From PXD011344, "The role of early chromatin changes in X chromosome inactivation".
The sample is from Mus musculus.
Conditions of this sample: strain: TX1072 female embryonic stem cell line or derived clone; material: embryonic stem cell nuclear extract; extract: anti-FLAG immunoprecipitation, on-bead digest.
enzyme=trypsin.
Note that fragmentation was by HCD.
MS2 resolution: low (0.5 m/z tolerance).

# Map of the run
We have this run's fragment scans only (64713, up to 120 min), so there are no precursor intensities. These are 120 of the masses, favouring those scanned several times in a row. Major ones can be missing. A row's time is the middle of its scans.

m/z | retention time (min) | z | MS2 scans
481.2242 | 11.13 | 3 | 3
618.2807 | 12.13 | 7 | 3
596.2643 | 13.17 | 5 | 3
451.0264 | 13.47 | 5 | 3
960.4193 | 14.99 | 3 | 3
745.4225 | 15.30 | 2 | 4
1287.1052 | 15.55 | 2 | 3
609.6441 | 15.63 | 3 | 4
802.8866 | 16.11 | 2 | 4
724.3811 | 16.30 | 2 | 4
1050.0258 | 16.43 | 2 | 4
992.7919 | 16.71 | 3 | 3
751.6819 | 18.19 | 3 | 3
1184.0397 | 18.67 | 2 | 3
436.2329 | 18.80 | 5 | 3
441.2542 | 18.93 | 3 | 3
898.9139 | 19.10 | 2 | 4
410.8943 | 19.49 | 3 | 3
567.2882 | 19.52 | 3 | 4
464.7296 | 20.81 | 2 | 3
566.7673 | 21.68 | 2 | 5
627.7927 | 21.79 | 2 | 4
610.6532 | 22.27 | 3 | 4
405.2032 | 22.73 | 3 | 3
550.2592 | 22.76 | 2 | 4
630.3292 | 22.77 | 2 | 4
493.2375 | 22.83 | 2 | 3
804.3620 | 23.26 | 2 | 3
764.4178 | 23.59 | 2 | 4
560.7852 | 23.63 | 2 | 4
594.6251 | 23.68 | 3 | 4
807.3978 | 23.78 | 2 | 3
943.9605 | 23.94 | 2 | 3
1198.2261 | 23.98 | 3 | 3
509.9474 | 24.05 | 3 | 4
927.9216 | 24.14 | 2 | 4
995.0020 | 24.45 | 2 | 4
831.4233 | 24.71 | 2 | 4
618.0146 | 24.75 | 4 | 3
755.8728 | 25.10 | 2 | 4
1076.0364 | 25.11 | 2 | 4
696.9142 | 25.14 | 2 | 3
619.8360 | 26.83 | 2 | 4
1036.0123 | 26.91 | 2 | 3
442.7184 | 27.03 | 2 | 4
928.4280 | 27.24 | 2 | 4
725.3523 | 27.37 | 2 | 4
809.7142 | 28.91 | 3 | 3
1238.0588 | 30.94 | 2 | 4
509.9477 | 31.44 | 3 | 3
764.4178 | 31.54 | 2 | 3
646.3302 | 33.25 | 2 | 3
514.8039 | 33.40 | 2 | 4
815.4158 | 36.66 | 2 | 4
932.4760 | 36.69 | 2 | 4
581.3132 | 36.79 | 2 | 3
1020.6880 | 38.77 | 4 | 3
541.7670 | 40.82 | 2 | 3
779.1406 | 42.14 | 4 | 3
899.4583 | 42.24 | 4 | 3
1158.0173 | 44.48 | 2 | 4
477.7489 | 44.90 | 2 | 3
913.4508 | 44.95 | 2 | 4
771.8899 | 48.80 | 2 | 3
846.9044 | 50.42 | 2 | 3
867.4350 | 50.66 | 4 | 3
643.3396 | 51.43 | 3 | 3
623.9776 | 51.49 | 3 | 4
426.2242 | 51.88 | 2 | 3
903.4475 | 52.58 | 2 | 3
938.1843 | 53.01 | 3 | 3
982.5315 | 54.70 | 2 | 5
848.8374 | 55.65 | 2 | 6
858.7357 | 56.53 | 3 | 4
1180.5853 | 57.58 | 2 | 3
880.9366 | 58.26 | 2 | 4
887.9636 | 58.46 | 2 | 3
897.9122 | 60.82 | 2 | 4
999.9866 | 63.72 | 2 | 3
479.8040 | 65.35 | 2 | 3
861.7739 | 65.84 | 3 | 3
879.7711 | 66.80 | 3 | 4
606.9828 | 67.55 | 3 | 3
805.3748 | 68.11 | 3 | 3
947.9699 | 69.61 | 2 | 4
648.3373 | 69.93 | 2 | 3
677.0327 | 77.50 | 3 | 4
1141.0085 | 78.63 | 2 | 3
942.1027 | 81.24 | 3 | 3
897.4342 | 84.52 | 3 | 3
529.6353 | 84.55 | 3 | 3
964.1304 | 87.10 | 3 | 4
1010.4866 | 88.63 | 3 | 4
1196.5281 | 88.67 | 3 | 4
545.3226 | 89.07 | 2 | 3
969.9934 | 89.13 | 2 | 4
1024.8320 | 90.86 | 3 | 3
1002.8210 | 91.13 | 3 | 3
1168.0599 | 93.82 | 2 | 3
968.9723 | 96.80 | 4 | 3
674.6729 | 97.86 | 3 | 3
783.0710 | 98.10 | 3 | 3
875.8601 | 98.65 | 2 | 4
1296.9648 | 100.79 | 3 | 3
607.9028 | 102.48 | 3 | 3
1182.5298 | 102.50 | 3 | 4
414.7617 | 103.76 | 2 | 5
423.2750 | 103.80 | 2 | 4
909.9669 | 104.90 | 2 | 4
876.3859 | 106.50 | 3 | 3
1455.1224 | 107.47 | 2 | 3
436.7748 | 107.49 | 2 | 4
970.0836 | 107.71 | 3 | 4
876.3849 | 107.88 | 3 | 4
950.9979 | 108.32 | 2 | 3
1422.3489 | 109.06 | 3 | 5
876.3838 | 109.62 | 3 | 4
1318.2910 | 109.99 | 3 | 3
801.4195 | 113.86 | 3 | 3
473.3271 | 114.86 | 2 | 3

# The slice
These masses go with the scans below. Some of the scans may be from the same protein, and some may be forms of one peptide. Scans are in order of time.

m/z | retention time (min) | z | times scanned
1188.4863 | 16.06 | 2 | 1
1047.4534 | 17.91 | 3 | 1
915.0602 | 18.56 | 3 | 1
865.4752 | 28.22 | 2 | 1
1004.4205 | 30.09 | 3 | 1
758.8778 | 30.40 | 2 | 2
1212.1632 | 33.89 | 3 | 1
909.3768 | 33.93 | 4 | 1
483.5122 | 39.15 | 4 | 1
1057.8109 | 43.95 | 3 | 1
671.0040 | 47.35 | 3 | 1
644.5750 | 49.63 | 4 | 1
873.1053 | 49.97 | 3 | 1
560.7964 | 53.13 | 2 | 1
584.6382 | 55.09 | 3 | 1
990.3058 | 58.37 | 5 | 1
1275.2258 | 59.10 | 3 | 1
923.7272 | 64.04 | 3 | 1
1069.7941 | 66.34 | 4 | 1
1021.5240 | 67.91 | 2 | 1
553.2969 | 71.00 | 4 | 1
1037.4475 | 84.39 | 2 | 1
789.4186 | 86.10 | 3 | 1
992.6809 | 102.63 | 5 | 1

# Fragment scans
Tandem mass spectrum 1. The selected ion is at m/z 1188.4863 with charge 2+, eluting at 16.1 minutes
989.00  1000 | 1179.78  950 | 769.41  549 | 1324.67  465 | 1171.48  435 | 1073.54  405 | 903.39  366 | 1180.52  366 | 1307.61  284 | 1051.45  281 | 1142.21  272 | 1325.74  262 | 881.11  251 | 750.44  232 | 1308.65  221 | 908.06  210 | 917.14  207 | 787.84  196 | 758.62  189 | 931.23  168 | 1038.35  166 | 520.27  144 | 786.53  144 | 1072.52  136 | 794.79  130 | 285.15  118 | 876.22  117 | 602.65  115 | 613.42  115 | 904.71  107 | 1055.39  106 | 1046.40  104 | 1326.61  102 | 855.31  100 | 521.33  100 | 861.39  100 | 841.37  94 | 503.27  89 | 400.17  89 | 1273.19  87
Peptide candidates:
1. FHDSEGDDTEETEDYRQFR - 0.90
Assigned peaks:
285.15: b(2)
400.17: b(3)
613.42: y(9)-H2O²⁺
769.41: y(5)
794.79: y(12)²⁺
881.11: y(14)²⁺
903.39: b(8)
989.00: y(16)²⁺
1046.40: y(17)²⁺
1179.78: precursor-H2O²⁺

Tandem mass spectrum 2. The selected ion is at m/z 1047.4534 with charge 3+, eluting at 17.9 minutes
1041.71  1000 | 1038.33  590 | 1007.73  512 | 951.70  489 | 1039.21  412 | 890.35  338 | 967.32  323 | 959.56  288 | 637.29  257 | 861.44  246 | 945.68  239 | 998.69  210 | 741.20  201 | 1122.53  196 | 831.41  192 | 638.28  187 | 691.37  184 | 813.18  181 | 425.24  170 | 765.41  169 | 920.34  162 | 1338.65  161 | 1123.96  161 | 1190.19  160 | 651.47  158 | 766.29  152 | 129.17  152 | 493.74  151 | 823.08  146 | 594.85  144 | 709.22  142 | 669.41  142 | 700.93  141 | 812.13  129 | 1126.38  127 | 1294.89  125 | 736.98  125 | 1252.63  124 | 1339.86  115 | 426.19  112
Peptide candidates:
1. WTHDKYQGDGIVEDDEETMENNEEKK with an M+1 precursor - 0.85
Assigned peaks:
129.17: y(1)-H2O
425.24: b(3)
594.85: b(10)²⁺
651.47: b(11)²⁺ or y(16)³⁺
700.93: b(12)²⁺
765.41: b(13)²⁺
823.08: b(14)²⁺
831.41: b(6)
861.44: y(14)-H2O²⁺ or y(22)-H2O³⁺
890.35: y(7)
920.34: y(15)²⁺
951.70: y(24)³⁺
959.56: b(7)
998.69: b(25)³⁺
1122.53: y(9)
1190.19: b(20)²⁺

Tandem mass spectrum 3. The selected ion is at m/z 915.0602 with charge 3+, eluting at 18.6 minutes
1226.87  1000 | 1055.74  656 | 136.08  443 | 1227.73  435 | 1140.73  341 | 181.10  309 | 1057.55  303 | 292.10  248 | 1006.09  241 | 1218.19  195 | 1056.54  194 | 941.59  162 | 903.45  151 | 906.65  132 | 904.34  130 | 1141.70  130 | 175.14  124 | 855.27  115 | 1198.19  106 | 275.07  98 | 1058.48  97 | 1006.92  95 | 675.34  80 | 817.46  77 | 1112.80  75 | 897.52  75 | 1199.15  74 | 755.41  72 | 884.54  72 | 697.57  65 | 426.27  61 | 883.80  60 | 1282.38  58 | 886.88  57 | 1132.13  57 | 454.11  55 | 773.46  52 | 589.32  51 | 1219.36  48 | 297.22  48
Peptide candidates:
1. YQGDGIVEDDEETMENNEEKKDR - 0.99
Assigned peaks:
136.08: immonium Y
175.14: y(1)
275.07: b(2)-NH3
292.10: b(2)
675.34: y(5)
697.57: y(11)²⁺
817.46: y(13)-H2O²⁺
883.80: y(14)²⁺
941.59: y(15)²⁺
1006.09: y(16)²⁺
1055.74: y(17)²⁺
1140.73: y(19)²⁺
1198.19: y(20)²⁺
1226.87: y(21)²⁺

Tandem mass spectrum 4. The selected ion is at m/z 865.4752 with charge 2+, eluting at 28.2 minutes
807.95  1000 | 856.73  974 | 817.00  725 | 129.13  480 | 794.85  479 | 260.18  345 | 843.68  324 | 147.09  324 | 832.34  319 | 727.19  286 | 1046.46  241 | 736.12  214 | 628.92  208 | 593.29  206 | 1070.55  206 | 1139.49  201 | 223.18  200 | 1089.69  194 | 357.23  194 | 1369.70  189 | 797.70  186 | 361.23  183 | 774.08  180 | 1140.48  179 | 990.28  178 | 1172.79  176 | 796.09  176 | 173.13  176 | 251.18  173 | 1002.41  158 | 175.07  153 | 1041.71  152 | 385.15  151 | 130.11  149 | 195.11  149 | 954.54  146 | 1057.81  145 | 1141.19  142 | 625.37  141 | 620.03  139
Peptide candidates:
1. QMLLKNQSAKNMVPK - 0.50
2. TVLQDERQSQALTLK - 0.25
Assigned peaks for the leading candidate:
129.13: y(1)-H2O
147.09: y(1)
260.18: b(2)
628.92: b(11)²⁺
727.19: y(13)-H2O²⁺
736.12: y(13)²⁺
856.73: precursor-H2O²⁺
1002.41: y(9)
1369.70: b(12)-H2O

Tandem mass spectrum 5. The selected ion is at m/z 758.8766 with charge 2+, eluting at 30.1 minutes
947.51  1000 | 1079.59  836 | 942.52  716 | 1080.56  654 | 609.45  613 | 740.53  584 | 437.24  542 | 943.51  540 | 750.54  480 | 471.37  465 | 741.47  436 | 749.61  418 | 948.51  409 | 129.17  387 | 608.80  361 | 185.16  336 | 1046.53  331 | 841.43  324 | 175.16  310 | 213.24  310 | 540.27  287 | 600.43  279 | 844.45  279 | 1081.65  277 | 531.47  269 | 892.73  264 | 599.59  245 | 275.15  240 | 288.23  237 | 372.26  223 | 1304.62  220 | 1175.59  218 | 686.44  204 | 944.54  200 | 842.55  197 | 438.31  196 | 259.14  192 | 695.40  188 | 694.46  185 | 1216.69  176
Peptide candidates:
1. VLEEVCASSQGPAAR - 0.98
Assigned peaks:
175.16: y(1)
185.16: a(2)
213.24: b(2)
471.37: y(5)
686.44: y(7)
749.61: precursor-H2O²⁺
844.45: y(9)
947.51: y(10)
948.51: y(10) 13C
1046.53: y(11)
1175.59: y(12)
1304.62: y(13)

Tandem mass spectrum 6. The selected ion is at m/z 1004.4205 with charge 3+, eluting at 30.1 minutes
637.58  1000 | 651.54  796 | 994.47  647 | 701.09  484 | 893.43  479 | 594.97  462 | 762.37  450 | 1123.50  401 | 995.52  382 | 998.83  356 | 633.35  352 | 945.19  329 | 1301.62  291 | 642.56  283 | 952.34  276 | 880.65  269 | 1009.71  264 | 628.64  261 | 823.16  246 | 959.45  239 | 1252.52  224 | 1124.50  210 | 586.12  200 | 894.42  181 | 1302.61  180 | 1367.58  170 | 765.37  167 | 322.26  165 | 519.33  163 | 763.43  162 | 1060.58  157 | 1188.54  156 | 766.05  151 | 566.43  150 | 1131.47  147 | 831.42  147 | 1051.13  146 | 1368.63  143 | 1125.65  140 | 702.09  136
Peptide candidates:
1. WTHDKYQGDGIVEDDEETMENNEEK - 0.99
Assigned peaks:
519.33: y(4)
566.43: b(9)²⁺
594.97: b(10)²⁺
633.35: y(5)
651.54: b(11)²⁺
701.09: b(12)²⁺
762.37: y(6)
763.43: y(6) 13C
765.37: b(13)²⁺
823.16: b(14)²⁺
831.42: b(6)
880.65: b(15)²⁺
893.43: y(7)
894.42: y(7) 13C
945.19: b(16)²⁺
959.45: b(7)
994.47: y(8)
995.52: y(8) 13C
1009.71: b(17)²⁺
1051.13: b(18)-H2O²⁺
1123.50: y(9)
1124.50: y(9) 13C
1131.47: b(9)
1188.54: b(10)
1252.52: y(10)
1301.62: b(11)
1302.61: b(11) 13C
1367.58: y(11)

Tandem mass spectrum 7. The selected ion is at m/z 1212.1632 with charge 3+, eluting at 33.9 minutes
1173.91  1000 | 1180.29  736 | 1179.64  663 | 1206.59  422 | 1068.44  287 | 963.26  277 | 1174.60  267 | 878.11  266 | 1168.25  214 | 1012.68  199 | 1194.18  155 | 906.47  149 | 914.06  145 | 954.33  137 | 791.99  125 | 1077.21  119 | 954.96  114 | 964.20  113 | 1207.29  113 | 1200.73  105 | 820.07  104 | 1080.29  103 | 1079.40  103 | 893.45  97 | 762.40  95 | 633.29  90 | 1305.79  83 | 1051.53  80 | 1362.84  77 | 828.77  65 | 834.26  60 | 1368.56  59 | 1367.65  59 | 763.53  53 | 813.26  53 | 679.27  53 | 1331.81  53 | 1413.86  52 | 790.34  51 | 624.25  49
Compared with scan 6, the neutral mass is about 623.23 Da heavier. Recurring here: that scan's y(5), y(6), y(7) and y(11). Shifted by that mass, divided by the ion's charge: scan 6's b(9)²⁺ to 878.11 (b(15)²⁺ here), b(10)²⁺ to 906.47 (b(16)²⁺ here), b(12)²⁺ to 1012.68 (b(18)²⁺ here), b(13)²⁺ to 1077.21 (b(19)²⁺ here).
Peptide candidates:
1. SGSS(ph)PKWTHDKYQGDGIVEDDEETMENNEEK - 0.65
2. SGS(ph)SPKWTHDKYQGDGIVEDDEETMENNEEK - 0.15
3. S(ph)GSSPKWTHDKYQGDGIVEDDEETMENNEEK - 0.15
Assigned peaks for the leading candidate:
624.25: b(6)
633.29: y(5)
679.27: b(12)-H3PO4²⁺
762.40: y(6)
763.53: y(6) 13C
791.99: b(13)²⁺
813.26: b(8)-H3PO4
828.77: b(15)-H3PO4²⁺
878.11: b(15)²⁺
893.45: y(7)
906.47: b(16)²⁺
914.06: b(17)-H3PO4²⁺
963.26: b(17)²⁺ or b(18)-H3PO4²⁺
1012.68: b(18)²⁺
1068.44: b(19)-NH3²⁺ or b(19)-H2O²⁺
1077.21: b(19)²⁺
1179.64: precursor-H3PO4³⁺
1206.59: precursor-H2O³⁺
1367.65: y(11)
1368.56: y(11) 13C

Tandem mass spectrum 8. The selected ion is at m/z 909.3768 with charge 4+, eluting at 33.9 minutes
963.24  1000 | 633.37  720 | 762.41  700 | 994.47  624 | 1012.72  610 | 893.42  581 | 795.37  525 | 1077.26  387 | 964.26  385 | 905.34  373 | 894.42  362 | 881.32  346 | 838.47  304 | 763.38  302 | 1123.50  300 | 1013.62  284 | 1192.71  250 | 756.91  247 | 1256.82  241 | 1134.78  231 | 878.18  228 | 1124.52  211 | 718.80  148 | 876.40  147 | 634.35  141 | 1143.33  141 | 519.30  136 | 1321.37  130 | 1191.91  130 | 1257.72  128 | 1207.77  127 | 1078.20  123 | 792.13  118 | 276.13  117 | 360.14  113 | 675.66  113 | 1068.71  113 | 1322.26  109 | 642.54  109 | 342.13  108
Peptide candidates:
1. SGSS(ph)PKWTHDKYQGDGIVEDDEETMENNEEK - 0.50
2. SGS(ph)SPKWTHDKYQGDGIVEDDEETMENNEEK - 0.10
3. S(ph)GSSPKWTHDKYQGDGIVEDDEETMENNEEK - 0.10
4. SGSSPKWTHDKY(ph)QGDGIVEDDEETMENNEEK - 0.10
Assigned peaks for the leading candidate:
276.13: y(2)
519.30: y(4)
633.37: y(5)
634.35: y(5) 13C
642.54: b(17)³⁺
675.66: b(18)³⁺
756.91: b(20)³⁺
762.41: y(6)
763.38: y(6) 13C
792.13: b(13)²⁺
795.37: b(21)³⁺
838.47: b(22)³⁺
876.40: y(7)-NH3
878.18: b(15)²⁺
881.32: b(23)³⁺
893.42: y(7)
894.42: y(7) 13C
963.24: b(17)²⁺
994.47: y(8)
1012.72: b(18)²⁺
1077.26: b(19)²⁺
1123.50: y(9)
1124.52: y(9) 13C
1134.78: b(20)²⁺
1143.33: b(21)-H3PO4²⁺
1191.91: b(21)²⁺
1207.77: b(22)-H3PO4²⁺
1256.82: b(22)²⁺
1321.37: b(23)²⁺

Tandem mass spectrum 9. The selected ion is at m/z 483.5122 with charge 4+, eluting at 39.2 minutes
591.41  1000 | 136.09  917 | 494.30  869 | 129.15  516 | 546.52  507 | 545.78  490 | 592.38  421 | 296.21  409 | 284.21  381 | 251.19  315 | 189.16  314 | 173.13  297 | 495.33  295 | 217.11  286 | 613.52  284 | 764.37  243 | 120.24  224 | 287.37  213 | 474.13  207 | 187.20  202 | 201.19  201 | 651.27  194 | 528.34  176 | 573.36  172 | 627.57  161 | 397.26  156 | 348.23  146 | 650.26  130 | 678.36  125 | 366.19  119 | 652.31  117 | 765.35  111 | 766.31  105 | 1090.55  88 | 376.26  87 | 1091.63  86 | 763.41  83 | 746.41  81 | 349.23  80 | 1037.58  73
Peptide candidates:
1. SEKLKELFDYSPPLHK - 0.99
Assigned peaks:
120.24: immonium F
129.15: y(1)-H2O
136.09: immonium Y
173.13: b(3)²⁺
189.16: a(2)
217.11: b(2)
284.21: y(2)
296.21: y(5)²⁺
397.26: y(3)
494.30: y(4)
495.33: y(4) 13C
545.78: b(9)²⁺
573.36: y(5)-H2O
591.41: y(5)
592.38: y(5) 13C
627.57: b(10)²⁺
678.36: y(6)
1090.55: b(9)

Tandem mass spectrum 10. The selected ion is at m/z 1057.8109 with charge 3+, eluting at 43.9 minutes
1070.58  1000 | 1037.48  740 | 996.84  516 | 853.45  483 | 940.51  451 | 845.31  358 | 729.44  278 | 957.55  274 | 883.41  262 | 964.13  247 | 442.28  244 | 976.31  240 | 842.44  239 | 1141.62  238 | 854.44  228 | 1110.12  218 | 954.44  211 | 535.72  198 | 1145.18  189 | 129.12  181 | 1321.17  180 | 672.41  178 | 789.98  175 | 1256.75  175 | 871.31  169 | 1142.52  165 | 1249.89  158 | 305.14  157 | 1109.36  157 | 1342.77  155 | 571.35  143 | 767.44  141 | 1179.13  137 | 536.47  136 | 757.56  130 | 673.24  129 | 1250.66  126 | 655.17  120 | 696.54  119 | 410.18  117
Peptide candidates:
1. SPHS(ph)PSPIATPPSQSSSCSDAPMLSTVHSAK - 0.60
2. S(ph)PHSPSPIATPPSQSSSCSDAPMLSTVHSAK - 0.20
3. SPHSPS(ph)PIATPPSQSSSCSDAPMLSTVHSAK - 0.20
Assigned peaks for the leading candidate:
129.12: y(1)-H2O
305.14: y(3)
442.28: y(4)
571.35: y(11)²⁺
655.17: b(6)-H2O
672.41: b(7)-H3PO4 or y(13)²⁺
729.44: y(7)
767.44: y(15)²⁺ or b(15)-H2O²⁺
842.44: y(8)
883.41: b(8)
954.44: b(9)
957.55: b(10)-H3PO4
996.84: y(29)³⁺
1037.48: b(10)-H2O
1070.58: y(10)
1109.36: y(22)²⁺
1141.62: y(11)
1142.52: y(11) 13C
1145.18: y(23)²⁺
1256.75: y(12) or b(25)-H2O²⁺

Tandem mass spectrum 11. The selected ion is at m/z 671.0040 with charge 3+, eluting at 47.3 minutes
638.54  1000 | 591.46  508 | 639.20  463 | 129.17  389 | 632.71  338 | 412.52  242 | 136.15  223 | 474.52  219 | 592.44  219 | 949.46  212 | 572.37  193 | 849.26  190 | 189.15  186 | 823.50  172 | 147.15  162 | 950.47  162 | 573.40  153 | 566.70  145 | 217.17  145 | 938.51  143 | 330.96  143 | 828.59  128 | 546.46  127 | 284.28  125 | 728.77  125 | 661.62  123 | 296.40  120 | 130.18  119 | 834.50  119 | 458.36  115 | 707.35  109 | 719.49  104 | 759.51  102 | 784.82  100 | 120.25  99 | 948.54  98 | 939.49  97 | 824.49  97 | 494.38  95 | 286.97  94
Against scan 9, the neutral mass is about 79.97 Da heavier. The peaks in common include scan 9's b(2), y(2), y(4), y(5) and y(5)²⁺.
Peptide candidates:
1. SEKLKELFDYS(ph)PPLHK - 0.99
Assigned peaks:
120.25: immonium F
129.17: y(1)-H2O
136.15: immonium Y
147.15: y(1)
189.15: a(2)
217.17: b(2)
284.28: y(2)
296.40: y(5)²⁺
330.96: y(6)-H3PO4²⁺
458.36: b(4)
494.38: y(4)
591.46: y(5)
638.54: precursor-H3PO4³⁺
823.50: y(7)-H3PO4
824.49: y(7)-H3PO4 13C
828.59: b(7)
849.26: y(14)-H3PO4²⁺
938.51: y(8)-H3PO4
939.49: y(8)-H3PO4 13C

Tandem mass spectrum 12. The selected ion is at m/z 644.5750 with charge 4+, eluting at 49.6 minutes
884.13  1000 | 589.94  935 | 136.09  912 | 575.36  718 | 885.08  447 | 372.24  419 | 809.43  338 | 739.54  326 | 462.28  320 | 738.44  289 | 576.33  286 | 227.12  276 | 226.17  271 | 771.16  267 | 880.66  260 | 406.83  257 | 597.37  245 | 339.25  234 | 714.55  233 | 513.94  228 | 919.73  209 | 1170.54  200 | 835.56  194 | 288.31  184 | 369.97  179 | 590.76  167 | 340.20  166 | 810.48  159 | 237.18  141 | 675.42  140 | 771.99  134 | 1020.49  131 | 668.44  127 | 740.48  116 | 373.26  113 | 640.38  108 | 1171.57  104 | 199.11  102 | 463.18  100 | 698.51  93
Peptide candidates:
1. HVPQLYAPELMQEYHAAPQPQK - 0.99
Assigned peaks:
136.09: immonium Y
237.18: b(2)
288.31: b(5)²⁺
369.97: b(6)²⁺
372.24: y(3)
373.26: y(3) 13C
462.28: b(4)
463.18: b(4) 13C
575.36: b(5)
576.33: b(5) 13C
589.94: y(15)³⁺
597.37: y(5)
668.44: y(6)
714.55: y(12)²⁺
738.44: b(6)
739.54: y(7)
740.48: y(7) 13C
771.16: y(13)²⁺
809.43: b(7)
810.48: b(7) 13C
835.56: y(14)²⁺
884.13: y(15)²⁺
919.73: y(16)²⁺
1170.54: y(20)²⁺

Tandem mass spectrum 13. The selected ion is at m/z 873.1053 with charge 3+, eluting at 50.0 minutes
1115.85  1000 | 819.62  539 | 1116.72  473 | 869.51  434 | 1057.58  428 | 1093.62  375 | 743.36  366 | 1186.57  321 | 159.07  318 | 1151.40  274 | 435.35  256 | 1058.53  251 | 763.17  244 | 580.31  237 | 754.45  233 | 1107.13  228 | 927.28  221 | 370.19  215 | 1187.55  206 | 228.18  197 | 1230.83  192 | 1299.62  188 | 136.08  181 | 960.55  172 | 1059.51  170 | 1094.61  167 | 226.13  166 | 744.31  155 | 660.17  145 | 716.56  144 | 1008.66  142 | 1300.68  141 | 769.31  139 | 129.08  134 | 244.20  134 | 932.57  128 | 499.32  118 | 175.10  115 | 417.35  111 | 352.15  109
Peptide candidates:
1. GTGTAPLRPGANPQLEWQYYQNR - 0.99
Assigned peaks:
136.08: immonium Y
175.10: y(1)
370.19: b(5)-H2O
417.35: y(3) or b(9)-H2O²⁺
580.31: y(4)
660.17: b(14)²⁺
716.56: b(15)²⁺
743.36: y(5)
744.31: y(5) 13C
754.45: b(8)
763.17: y(11)²⁺
819.62: y(12)²⁺
932.57: y(15)²⁺
1057.58: y(7)
1058.53: y(7) 13C
1093.62: b(12)
1094.61: b(12) 13C
1115.85: y(18)²⁺
1151.40: y(19)²⁺
1186.57: y(8)
1187.55: y(8) 13C
1299.62: y(9)
1300.68: y(9) 13C

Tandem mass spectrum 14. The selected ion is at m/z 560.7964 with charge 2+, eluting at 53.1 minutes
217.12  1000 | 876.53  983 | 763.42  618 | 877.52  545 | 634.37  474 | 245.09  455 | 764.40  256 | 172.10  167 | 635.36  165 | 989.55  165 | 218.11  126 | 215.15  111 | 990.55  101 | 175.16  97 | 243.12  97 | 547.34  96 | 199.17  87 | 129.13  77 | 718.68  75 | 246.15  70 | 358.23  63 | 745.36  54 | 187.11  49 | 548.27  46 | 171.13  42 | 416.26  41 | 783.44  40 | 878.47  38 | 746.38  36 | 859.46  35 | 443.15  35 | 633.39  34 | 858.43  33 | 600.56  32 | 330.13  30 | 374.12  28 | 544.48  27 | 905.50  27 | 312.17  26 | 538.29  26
Peptide candidates:
1. MLLESMQIR - 0.99
Assigned peaks:
175.16: y(1)
217.12: a(2)
245.09: b(2)
330.13: a(3)
358.23: b(3)
416.26: y(3)
547.34: y(4)
548.27: y(4) 13C
634.37: y(5)
635.36: y(5) 13C
745.36: y(6)-H2O
763.42: y(6)
764.40: y(6) 13C
858.43: y(7)-H2O
859.46: y(7)-NH3
876.53: y(7)
877.52: y(7) 13C
989.55: y(8)
990.55: y(8) 13C

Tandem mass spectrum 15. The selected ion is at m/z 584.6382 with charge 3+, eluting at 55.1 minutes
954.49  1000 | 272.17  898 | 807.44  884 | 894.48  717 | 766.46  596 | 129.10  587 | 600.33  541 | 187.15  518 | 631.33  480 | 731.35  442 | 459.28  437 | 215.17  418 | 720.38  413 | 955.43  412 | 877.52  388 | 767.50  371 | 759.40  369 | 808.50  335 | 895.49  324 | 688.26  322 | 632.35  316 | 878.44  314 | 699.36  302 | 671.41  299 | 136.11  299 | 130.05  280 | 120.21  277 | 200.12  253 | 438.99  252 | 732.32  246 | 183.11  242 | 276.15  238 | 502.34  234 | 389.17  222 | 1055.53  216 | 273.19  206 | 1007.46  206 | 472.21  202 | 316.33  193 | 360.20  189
Peptide candidates:
1. AQQMTGAAVQTYLLEK - 0.99
Assigned peaks:
129.10: y(1)-H2O
136.11: immonium Y
183.11: b(2)-NH3
200.12: b(2)
276.15: y(2)
389.17: y(3)
459.28: b(4)
502.34: y(4)
688.26: b(7)
759.40: b(8)
766.46: y(6)
767.50: y(6) 13C
894.48: y(7)
895.49: y(7) 13C

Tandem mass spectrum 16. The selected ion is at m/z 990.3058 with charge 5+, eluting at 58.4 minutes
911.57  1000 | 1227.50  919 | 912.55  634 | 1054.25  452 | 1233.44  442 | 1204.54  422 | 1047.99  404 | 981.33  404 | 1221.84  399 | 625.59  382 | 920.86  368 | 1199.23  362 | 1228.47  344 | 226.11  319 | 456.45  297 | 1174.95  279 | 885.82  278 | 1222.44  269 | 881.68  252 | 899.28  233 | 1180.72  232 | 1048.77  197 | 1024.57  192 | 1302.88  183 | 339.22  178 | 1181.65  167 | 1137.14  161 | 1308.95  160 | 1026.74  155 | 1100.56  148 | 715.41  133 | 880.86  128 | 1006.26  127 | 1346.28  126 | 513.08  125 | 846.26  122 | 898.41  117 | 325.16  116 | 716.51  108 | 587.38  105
Peptide candidates: unassigned

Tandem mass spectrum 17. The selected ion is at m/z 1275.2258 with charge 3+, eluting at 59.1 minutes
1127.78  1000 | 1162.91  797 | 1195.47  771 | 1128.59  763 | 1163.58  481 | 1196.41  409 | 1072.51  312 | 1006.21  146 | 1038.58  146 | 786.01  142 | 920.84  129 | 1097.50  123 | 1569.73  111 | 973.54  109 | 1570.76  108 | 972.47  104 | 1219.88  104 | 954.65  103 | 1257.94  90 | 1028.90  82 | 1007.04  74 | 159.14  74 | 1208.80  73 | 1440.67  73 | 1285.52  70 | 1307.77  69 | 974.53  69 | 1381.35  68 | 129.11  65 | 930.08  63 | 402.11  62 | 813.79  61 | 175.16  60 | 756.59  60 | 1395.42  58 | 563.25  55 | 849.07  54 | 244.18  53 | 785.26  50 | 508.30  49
Peptide candidates: unknown

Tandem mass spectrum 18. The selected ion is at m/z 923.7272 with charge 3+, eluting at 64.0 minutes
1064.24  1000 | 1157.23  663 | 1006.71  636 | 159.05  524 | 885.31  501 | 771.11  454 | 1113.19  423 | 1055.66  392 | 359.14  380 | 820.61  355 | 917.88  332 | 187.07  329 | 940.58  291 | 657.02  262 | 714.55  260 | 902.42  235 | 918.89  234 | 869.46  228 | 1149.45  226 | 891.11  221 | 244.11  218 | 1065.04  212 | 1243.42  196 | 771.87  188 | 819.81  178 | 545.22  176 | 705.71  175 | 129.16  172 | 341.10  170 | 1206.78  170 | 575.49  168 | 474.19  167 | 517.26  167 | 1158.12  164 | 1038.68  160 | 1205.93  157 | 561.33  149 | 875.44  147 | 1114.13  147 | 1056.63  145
Peptide candidates:
1. ADGDWDDQEVLDYFS(ph)DKESAKQK - 0.75
2. ADGDWDDQEVLDYFSDKES(ph)AKQK - 0.15
Assigned peaks for the leading candidate:
129.16: y(1)-H2O
159.05: immonium W
187.07: b(2)
244.11: b(3)
341.10: b(4)-H2O
359.14: b(4)
474.19: y(4)
545.22: b(5)
561.33: y(5)
575.49: y(10)-H3PO4²⁺
657.02: y(11)-H3PO4²⁺
705.71: y(11)²⁺
714.55: y(12)-H3PO4²⁺
771.11: y(13)-H3PO4²⁺
819.81: y(13)²⁺
869.46: y(14)²⁺
875.44: b(22)³⁺ or a(8)
885.31: b(8)-H2O or y(15)-H3PO4²⁺
891.11: precursor-H3PO4³⁺
917.88: precursor-H2O³⁺
1006.71: y(17)-H3PO4²⁺
1055.66: y(17)²⁺
1064.24: y(18)-H3PO4²⁺
1113.19: y(18)²⁺
1149.45: y(10)-H3PO4
1157.23: y(19)-H3PO4²⁺
1205.93: y(19)²⁺
1243.42: y(21)-H3PO4²⁺

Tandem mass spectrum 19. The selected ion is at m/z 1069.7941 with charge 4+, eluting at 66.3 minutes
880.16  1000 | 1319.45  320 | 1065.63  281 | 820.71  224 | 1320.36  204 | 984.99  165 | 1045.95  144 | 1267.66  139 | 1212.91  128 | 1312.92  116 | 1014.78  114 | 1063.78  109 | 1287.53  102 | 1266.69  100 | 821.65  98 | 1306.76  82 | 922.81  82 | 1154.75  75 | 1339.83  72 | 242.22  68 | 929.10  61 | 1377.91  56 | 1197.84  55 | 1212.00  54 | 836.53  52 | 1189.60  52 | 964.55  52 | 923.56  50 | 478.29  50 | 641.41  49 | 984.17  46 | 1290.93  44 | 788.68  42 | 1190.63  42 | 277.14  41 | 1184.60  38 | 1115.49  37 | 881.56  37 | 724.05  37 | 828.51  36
Peptide candidates:
1. IQVHYYEDGNVQLVSHKDIQDSLTVSNEVQTAKEFIK with an M+1 precursor - 0.55
2. IQVHYYEDGN(deam)VQLVSHKDIQDSLTVSNEVQTAKEFIK - 0.15
3. IQVHYYEDGNVQLVSHKDIQ(deam)DSLTVSNEVQTAKEFIK - 0.10
4. IQVHYYEDGNVQ(deam)LVSHKDIQDSLTVSNEVQTAKEFIK - 0.05
Assigned peaks for the leading candidate:
478.29: b(4)
641.41: b(5)
724.05: b(12)²⁺
836.53: y(7)
964.55: y(8)
1063.78: y(9) or b(18)²⁺
1266.69: y(33)³⁺
1306.76: y(11)

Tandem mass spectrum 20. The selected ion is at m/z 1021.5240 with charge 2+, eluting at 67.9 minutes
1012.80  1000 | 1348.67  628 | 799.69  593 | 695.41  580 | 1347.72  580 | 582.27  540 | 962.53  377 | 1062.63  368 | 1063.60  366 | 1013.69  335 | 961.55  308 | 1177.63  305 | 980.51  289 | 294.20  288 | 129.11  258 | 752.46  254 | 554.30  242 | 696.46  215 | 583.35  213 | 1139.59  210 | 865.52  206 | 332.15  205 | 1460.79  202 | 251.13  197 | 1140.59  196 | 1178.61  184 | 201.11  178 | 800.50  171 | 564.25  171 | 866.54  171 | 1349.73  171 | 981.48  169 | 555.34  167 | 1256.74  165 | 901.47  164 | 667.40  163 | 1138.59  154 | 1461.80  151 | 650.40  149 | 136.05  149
Peptide candidates:
1. EAMLHLGIDTPTQNNIFK - 0.99
Assigned peaks:
129.11: y(1)-H2O
201.11: b(2)
294.20: y(2)
332.15: b(3)
554.30: a(5)
564.25: b(5)-H2O
582.27: b(5)
583.35: b(5) 13C
667.40: a(6)
695.41: b(6)
696.46: b(6) 13C
752.46: b(7)
799.69: y(14)²⁺
865.52: b(8)
961.55: y(8)
962.53: b(9)-H2O
980.51: b(9)
981.48: b(9) 13C
1012.80: precursor-H2O²⁺
1062.63: y(9)
1177.63: y(10)
1347.72: y(12)
1460.79: y(13)
1461.80: y(13) 13C

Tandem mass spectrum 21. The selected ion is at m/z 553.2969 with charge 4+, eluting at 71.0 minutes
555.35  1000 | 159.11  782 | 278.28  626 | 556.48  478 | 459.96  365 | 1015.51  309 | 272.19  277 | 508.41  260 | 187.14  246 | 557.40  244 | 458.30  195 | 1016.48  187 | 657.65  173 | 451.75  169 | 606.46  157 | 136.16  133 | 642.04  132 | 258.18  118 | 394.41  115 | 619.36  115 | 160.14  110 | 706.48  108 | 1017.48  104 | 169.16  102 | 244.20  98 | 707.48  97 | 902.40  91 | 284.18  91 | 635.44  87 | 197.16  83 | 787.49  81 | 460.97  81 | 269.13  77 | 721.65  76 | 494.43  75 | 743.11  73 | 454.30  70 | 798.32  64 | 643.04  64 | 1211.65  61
Peptide candidates:
1. APPGAEPTARYTEARTLRPR - 0.35
Assigned peaks:
136.16: immonium Y
169.16: b(2)
272.19: y(2)
394.41: b(5)
721.65: b(8)
798.32: y(6)

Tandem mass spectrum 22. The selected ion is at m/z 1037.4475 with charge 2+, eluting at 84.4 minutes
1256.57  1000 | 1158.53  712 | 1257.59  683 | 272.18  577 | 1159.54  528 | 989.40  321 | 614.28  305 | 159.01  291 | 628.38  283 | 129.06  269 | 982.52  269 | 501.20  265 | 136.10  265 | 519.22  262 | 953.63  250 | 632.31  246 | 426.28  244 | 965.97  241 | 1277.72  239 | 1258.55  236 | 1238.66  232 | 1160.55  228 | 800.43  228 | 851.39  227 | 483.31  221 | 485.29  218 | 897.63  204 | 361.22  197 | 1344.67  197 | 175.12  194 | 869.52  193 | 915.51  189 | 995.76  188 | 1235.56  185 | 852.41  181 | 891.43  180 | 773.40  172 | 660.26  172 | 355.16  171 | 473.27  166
Peptide candidates:
1. SATSGDIWPGLSAYDNS(ph)PR - 0.60
2. SATSGDIWPGLS(ph)AYDNSPR - 0.25
Assigned peaks for the leading candidate:
136.10: immonium Y
175.12: y(1)
272.18: y(2)
501.20: b(6)-H2O
519.22: b(6)
614.28: b(7)-H2O
632.31: b(7)
800.43: b(8)-H2O
891.43: y(8)-H3PO4
915.51: b(9)
989.40: y(8)
1158.53: y(11)-H3PO4
1159.54: y(10)
1160.55: y(10) 13C
1256.57: y(11)
1257.59: y(11) 13C
1344.67: y(12)-H3PO4

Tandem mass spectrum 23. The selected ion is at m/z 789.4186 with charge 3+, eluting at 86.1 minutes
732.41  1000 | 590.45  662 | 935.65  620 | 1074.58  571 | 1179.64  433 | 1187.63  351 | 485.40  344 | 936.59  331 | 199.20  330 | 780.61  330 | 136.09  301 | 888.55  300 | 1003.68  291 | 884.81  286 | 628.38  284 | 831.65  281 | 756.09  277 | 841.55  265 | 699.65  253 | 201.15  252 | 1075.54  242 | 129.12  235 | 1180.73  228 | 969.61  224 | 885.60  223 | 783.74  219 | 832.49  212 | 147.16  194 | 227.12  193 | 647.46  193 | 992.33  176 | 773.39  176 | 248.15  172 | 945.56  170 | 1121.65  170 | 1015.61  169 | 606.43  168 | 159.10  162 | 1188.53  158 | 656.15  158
Peptide candidates:
1. GDLREFLGGEIPLHQLDDLTK - 0.99
Assigned peaks:
129.12: y(1)-H2O
147.16: y(1)
248.15: y(2)
485.40: y(8)²⁺
590.45: y(10)²⁺
699.65: b(13)²⁺
732.41: y(19)³⁺
783.74: precursor-H2O³⁺
831.65: b(7)
888.55: b(8) or b(16)²⁺
945.56: b(9)
969.61: y(8)
1003.68: b(18)²⁺
1074.58: b(10)
1075.54: b(10) 13C
1179.64: y(10)
1180.73: y(10) 13C
1187.63: b(11)
1188.53: b(11) 13C

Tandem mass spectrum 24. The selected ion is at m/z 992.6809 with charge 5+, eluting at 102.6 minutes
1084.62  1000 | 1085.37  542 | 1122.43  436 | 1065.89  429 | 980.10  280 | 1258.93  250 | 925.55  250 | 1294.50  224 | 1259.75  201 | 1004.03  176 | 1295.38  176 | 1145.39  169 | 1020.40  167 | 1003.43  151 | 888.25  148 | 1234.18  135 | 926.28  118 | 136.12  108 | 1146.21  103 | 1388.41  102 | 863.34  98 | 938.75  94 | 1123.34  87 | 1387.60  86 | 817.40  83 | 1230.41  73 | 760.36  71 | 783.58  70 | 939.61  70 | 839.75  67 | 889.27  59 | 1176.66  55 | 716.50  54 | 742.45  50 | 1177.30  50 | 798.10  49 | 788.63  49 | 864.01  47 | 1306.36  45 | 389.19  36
Peptide candidates: unidentified

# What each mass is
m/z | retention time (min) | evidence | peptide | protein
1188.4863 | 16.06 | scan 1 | FHDSEGDDTEETEDYRQFR | Bclaf1
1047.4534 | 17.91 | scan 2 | WTHDKYQGDGIVEDDEETMENNEEKK with an M+1 precursor | Bclaf1
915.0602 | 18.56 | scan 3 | YQGDGIVEDDEETMENNEEKKDR | Bclaf1
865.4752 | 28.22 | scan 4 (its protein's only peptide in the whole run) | QMLLKNQSAKNMVPK (uncertain) | Spz1, if the peptide is right (rests on one peptide)
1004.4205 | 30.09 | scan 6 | WTHDKYQGDGIVEDDEETMENNEEK | Bclaf1
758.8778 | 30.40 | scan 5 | VLEEVCASSQGPAAR | Rrp12
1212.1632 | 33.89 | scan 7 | SGSS(ph)PKWTHDKYQGDGIVEDDEETMENNEEK (site uncertain) | Bclaf1
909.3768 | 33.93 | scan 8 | SGSS(ph)PKWTHDKYQGDGIVEDDEETMENNEEK (only a guess) | Bclaf1, if the peptide is right
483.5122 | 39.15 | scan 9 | SEKLKELFDYSPPLHK | Bclaf1
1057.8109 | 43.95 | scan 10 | SPHS(ph)PSPIATPPSQSSSCSDAPMLSTVHSAK (site uncertain) | Bclaf1
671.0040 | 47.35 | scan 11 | SEKLKELFDYS(ph)PPLHK | Bclaf1
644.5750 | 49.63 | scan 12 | HVPQLYAPELMQEYHAAPQPQK | Myo19
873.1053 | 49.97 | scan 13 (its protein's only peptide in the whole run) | GTGTAPLRPGANPQLEWQYYQNR | Rev1 (rests on one peptide)
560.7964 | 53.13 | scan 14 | MLLESMQIR | Myo19
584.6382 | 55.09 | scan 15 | AQQMTGAAVQTYLLEK | Myo19
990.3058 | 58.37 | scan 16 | unknown | -
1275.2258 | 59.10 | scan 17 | unknown | -
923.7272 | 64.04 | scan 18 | ADGDWDDQEVLDYFS(ph)DKESAKQK (site uncertain) | Bclaf1
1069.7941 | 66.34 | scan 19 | IQVHYYEDGNVQLVSHKDIQDSLTVSNEVQTAKEFIK with an M+1 precursor (modification uncertain) | Capza2
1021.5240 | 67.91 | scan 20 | EAMLHLGIDTPTQNNIFK | Myo19
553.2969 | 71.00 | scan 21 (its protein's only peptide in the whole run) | APPGAEPTARYTEARTLRPR (only a guess) | Uncharacterized protein (Q8C9C9), if the peptide is right (rests on one peptide)
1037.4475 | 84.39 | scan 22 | SATSGDIWPGLSAYDNS(ph)PR (site uncertain) | Bclaf1
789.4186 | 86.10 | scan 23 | GDLREFLGGEIPLHQLDDLTK | Myo19
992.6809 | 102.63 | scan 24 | unknown | -

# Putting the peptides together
- Scans 1, 2, 3, 6, 7, 9, 10, 11, 18 and 22: 9 peptides of Bcl-2-associated transcription factor 1 (Bclaf1, Q8K019). These scans cover residues 205-254, 369-410, 500-515 and 880-913 of its 919 residues. Scan 8 may belong here too.
- Scans 12, 14, 15, 20 and 23: 5 peptides of Unconventional myosin-XIX (Myo19, Q5SV80). These scans cover residues 22-42, 80-101, 207-222, 281-298 and 344-352 of its 963 residues.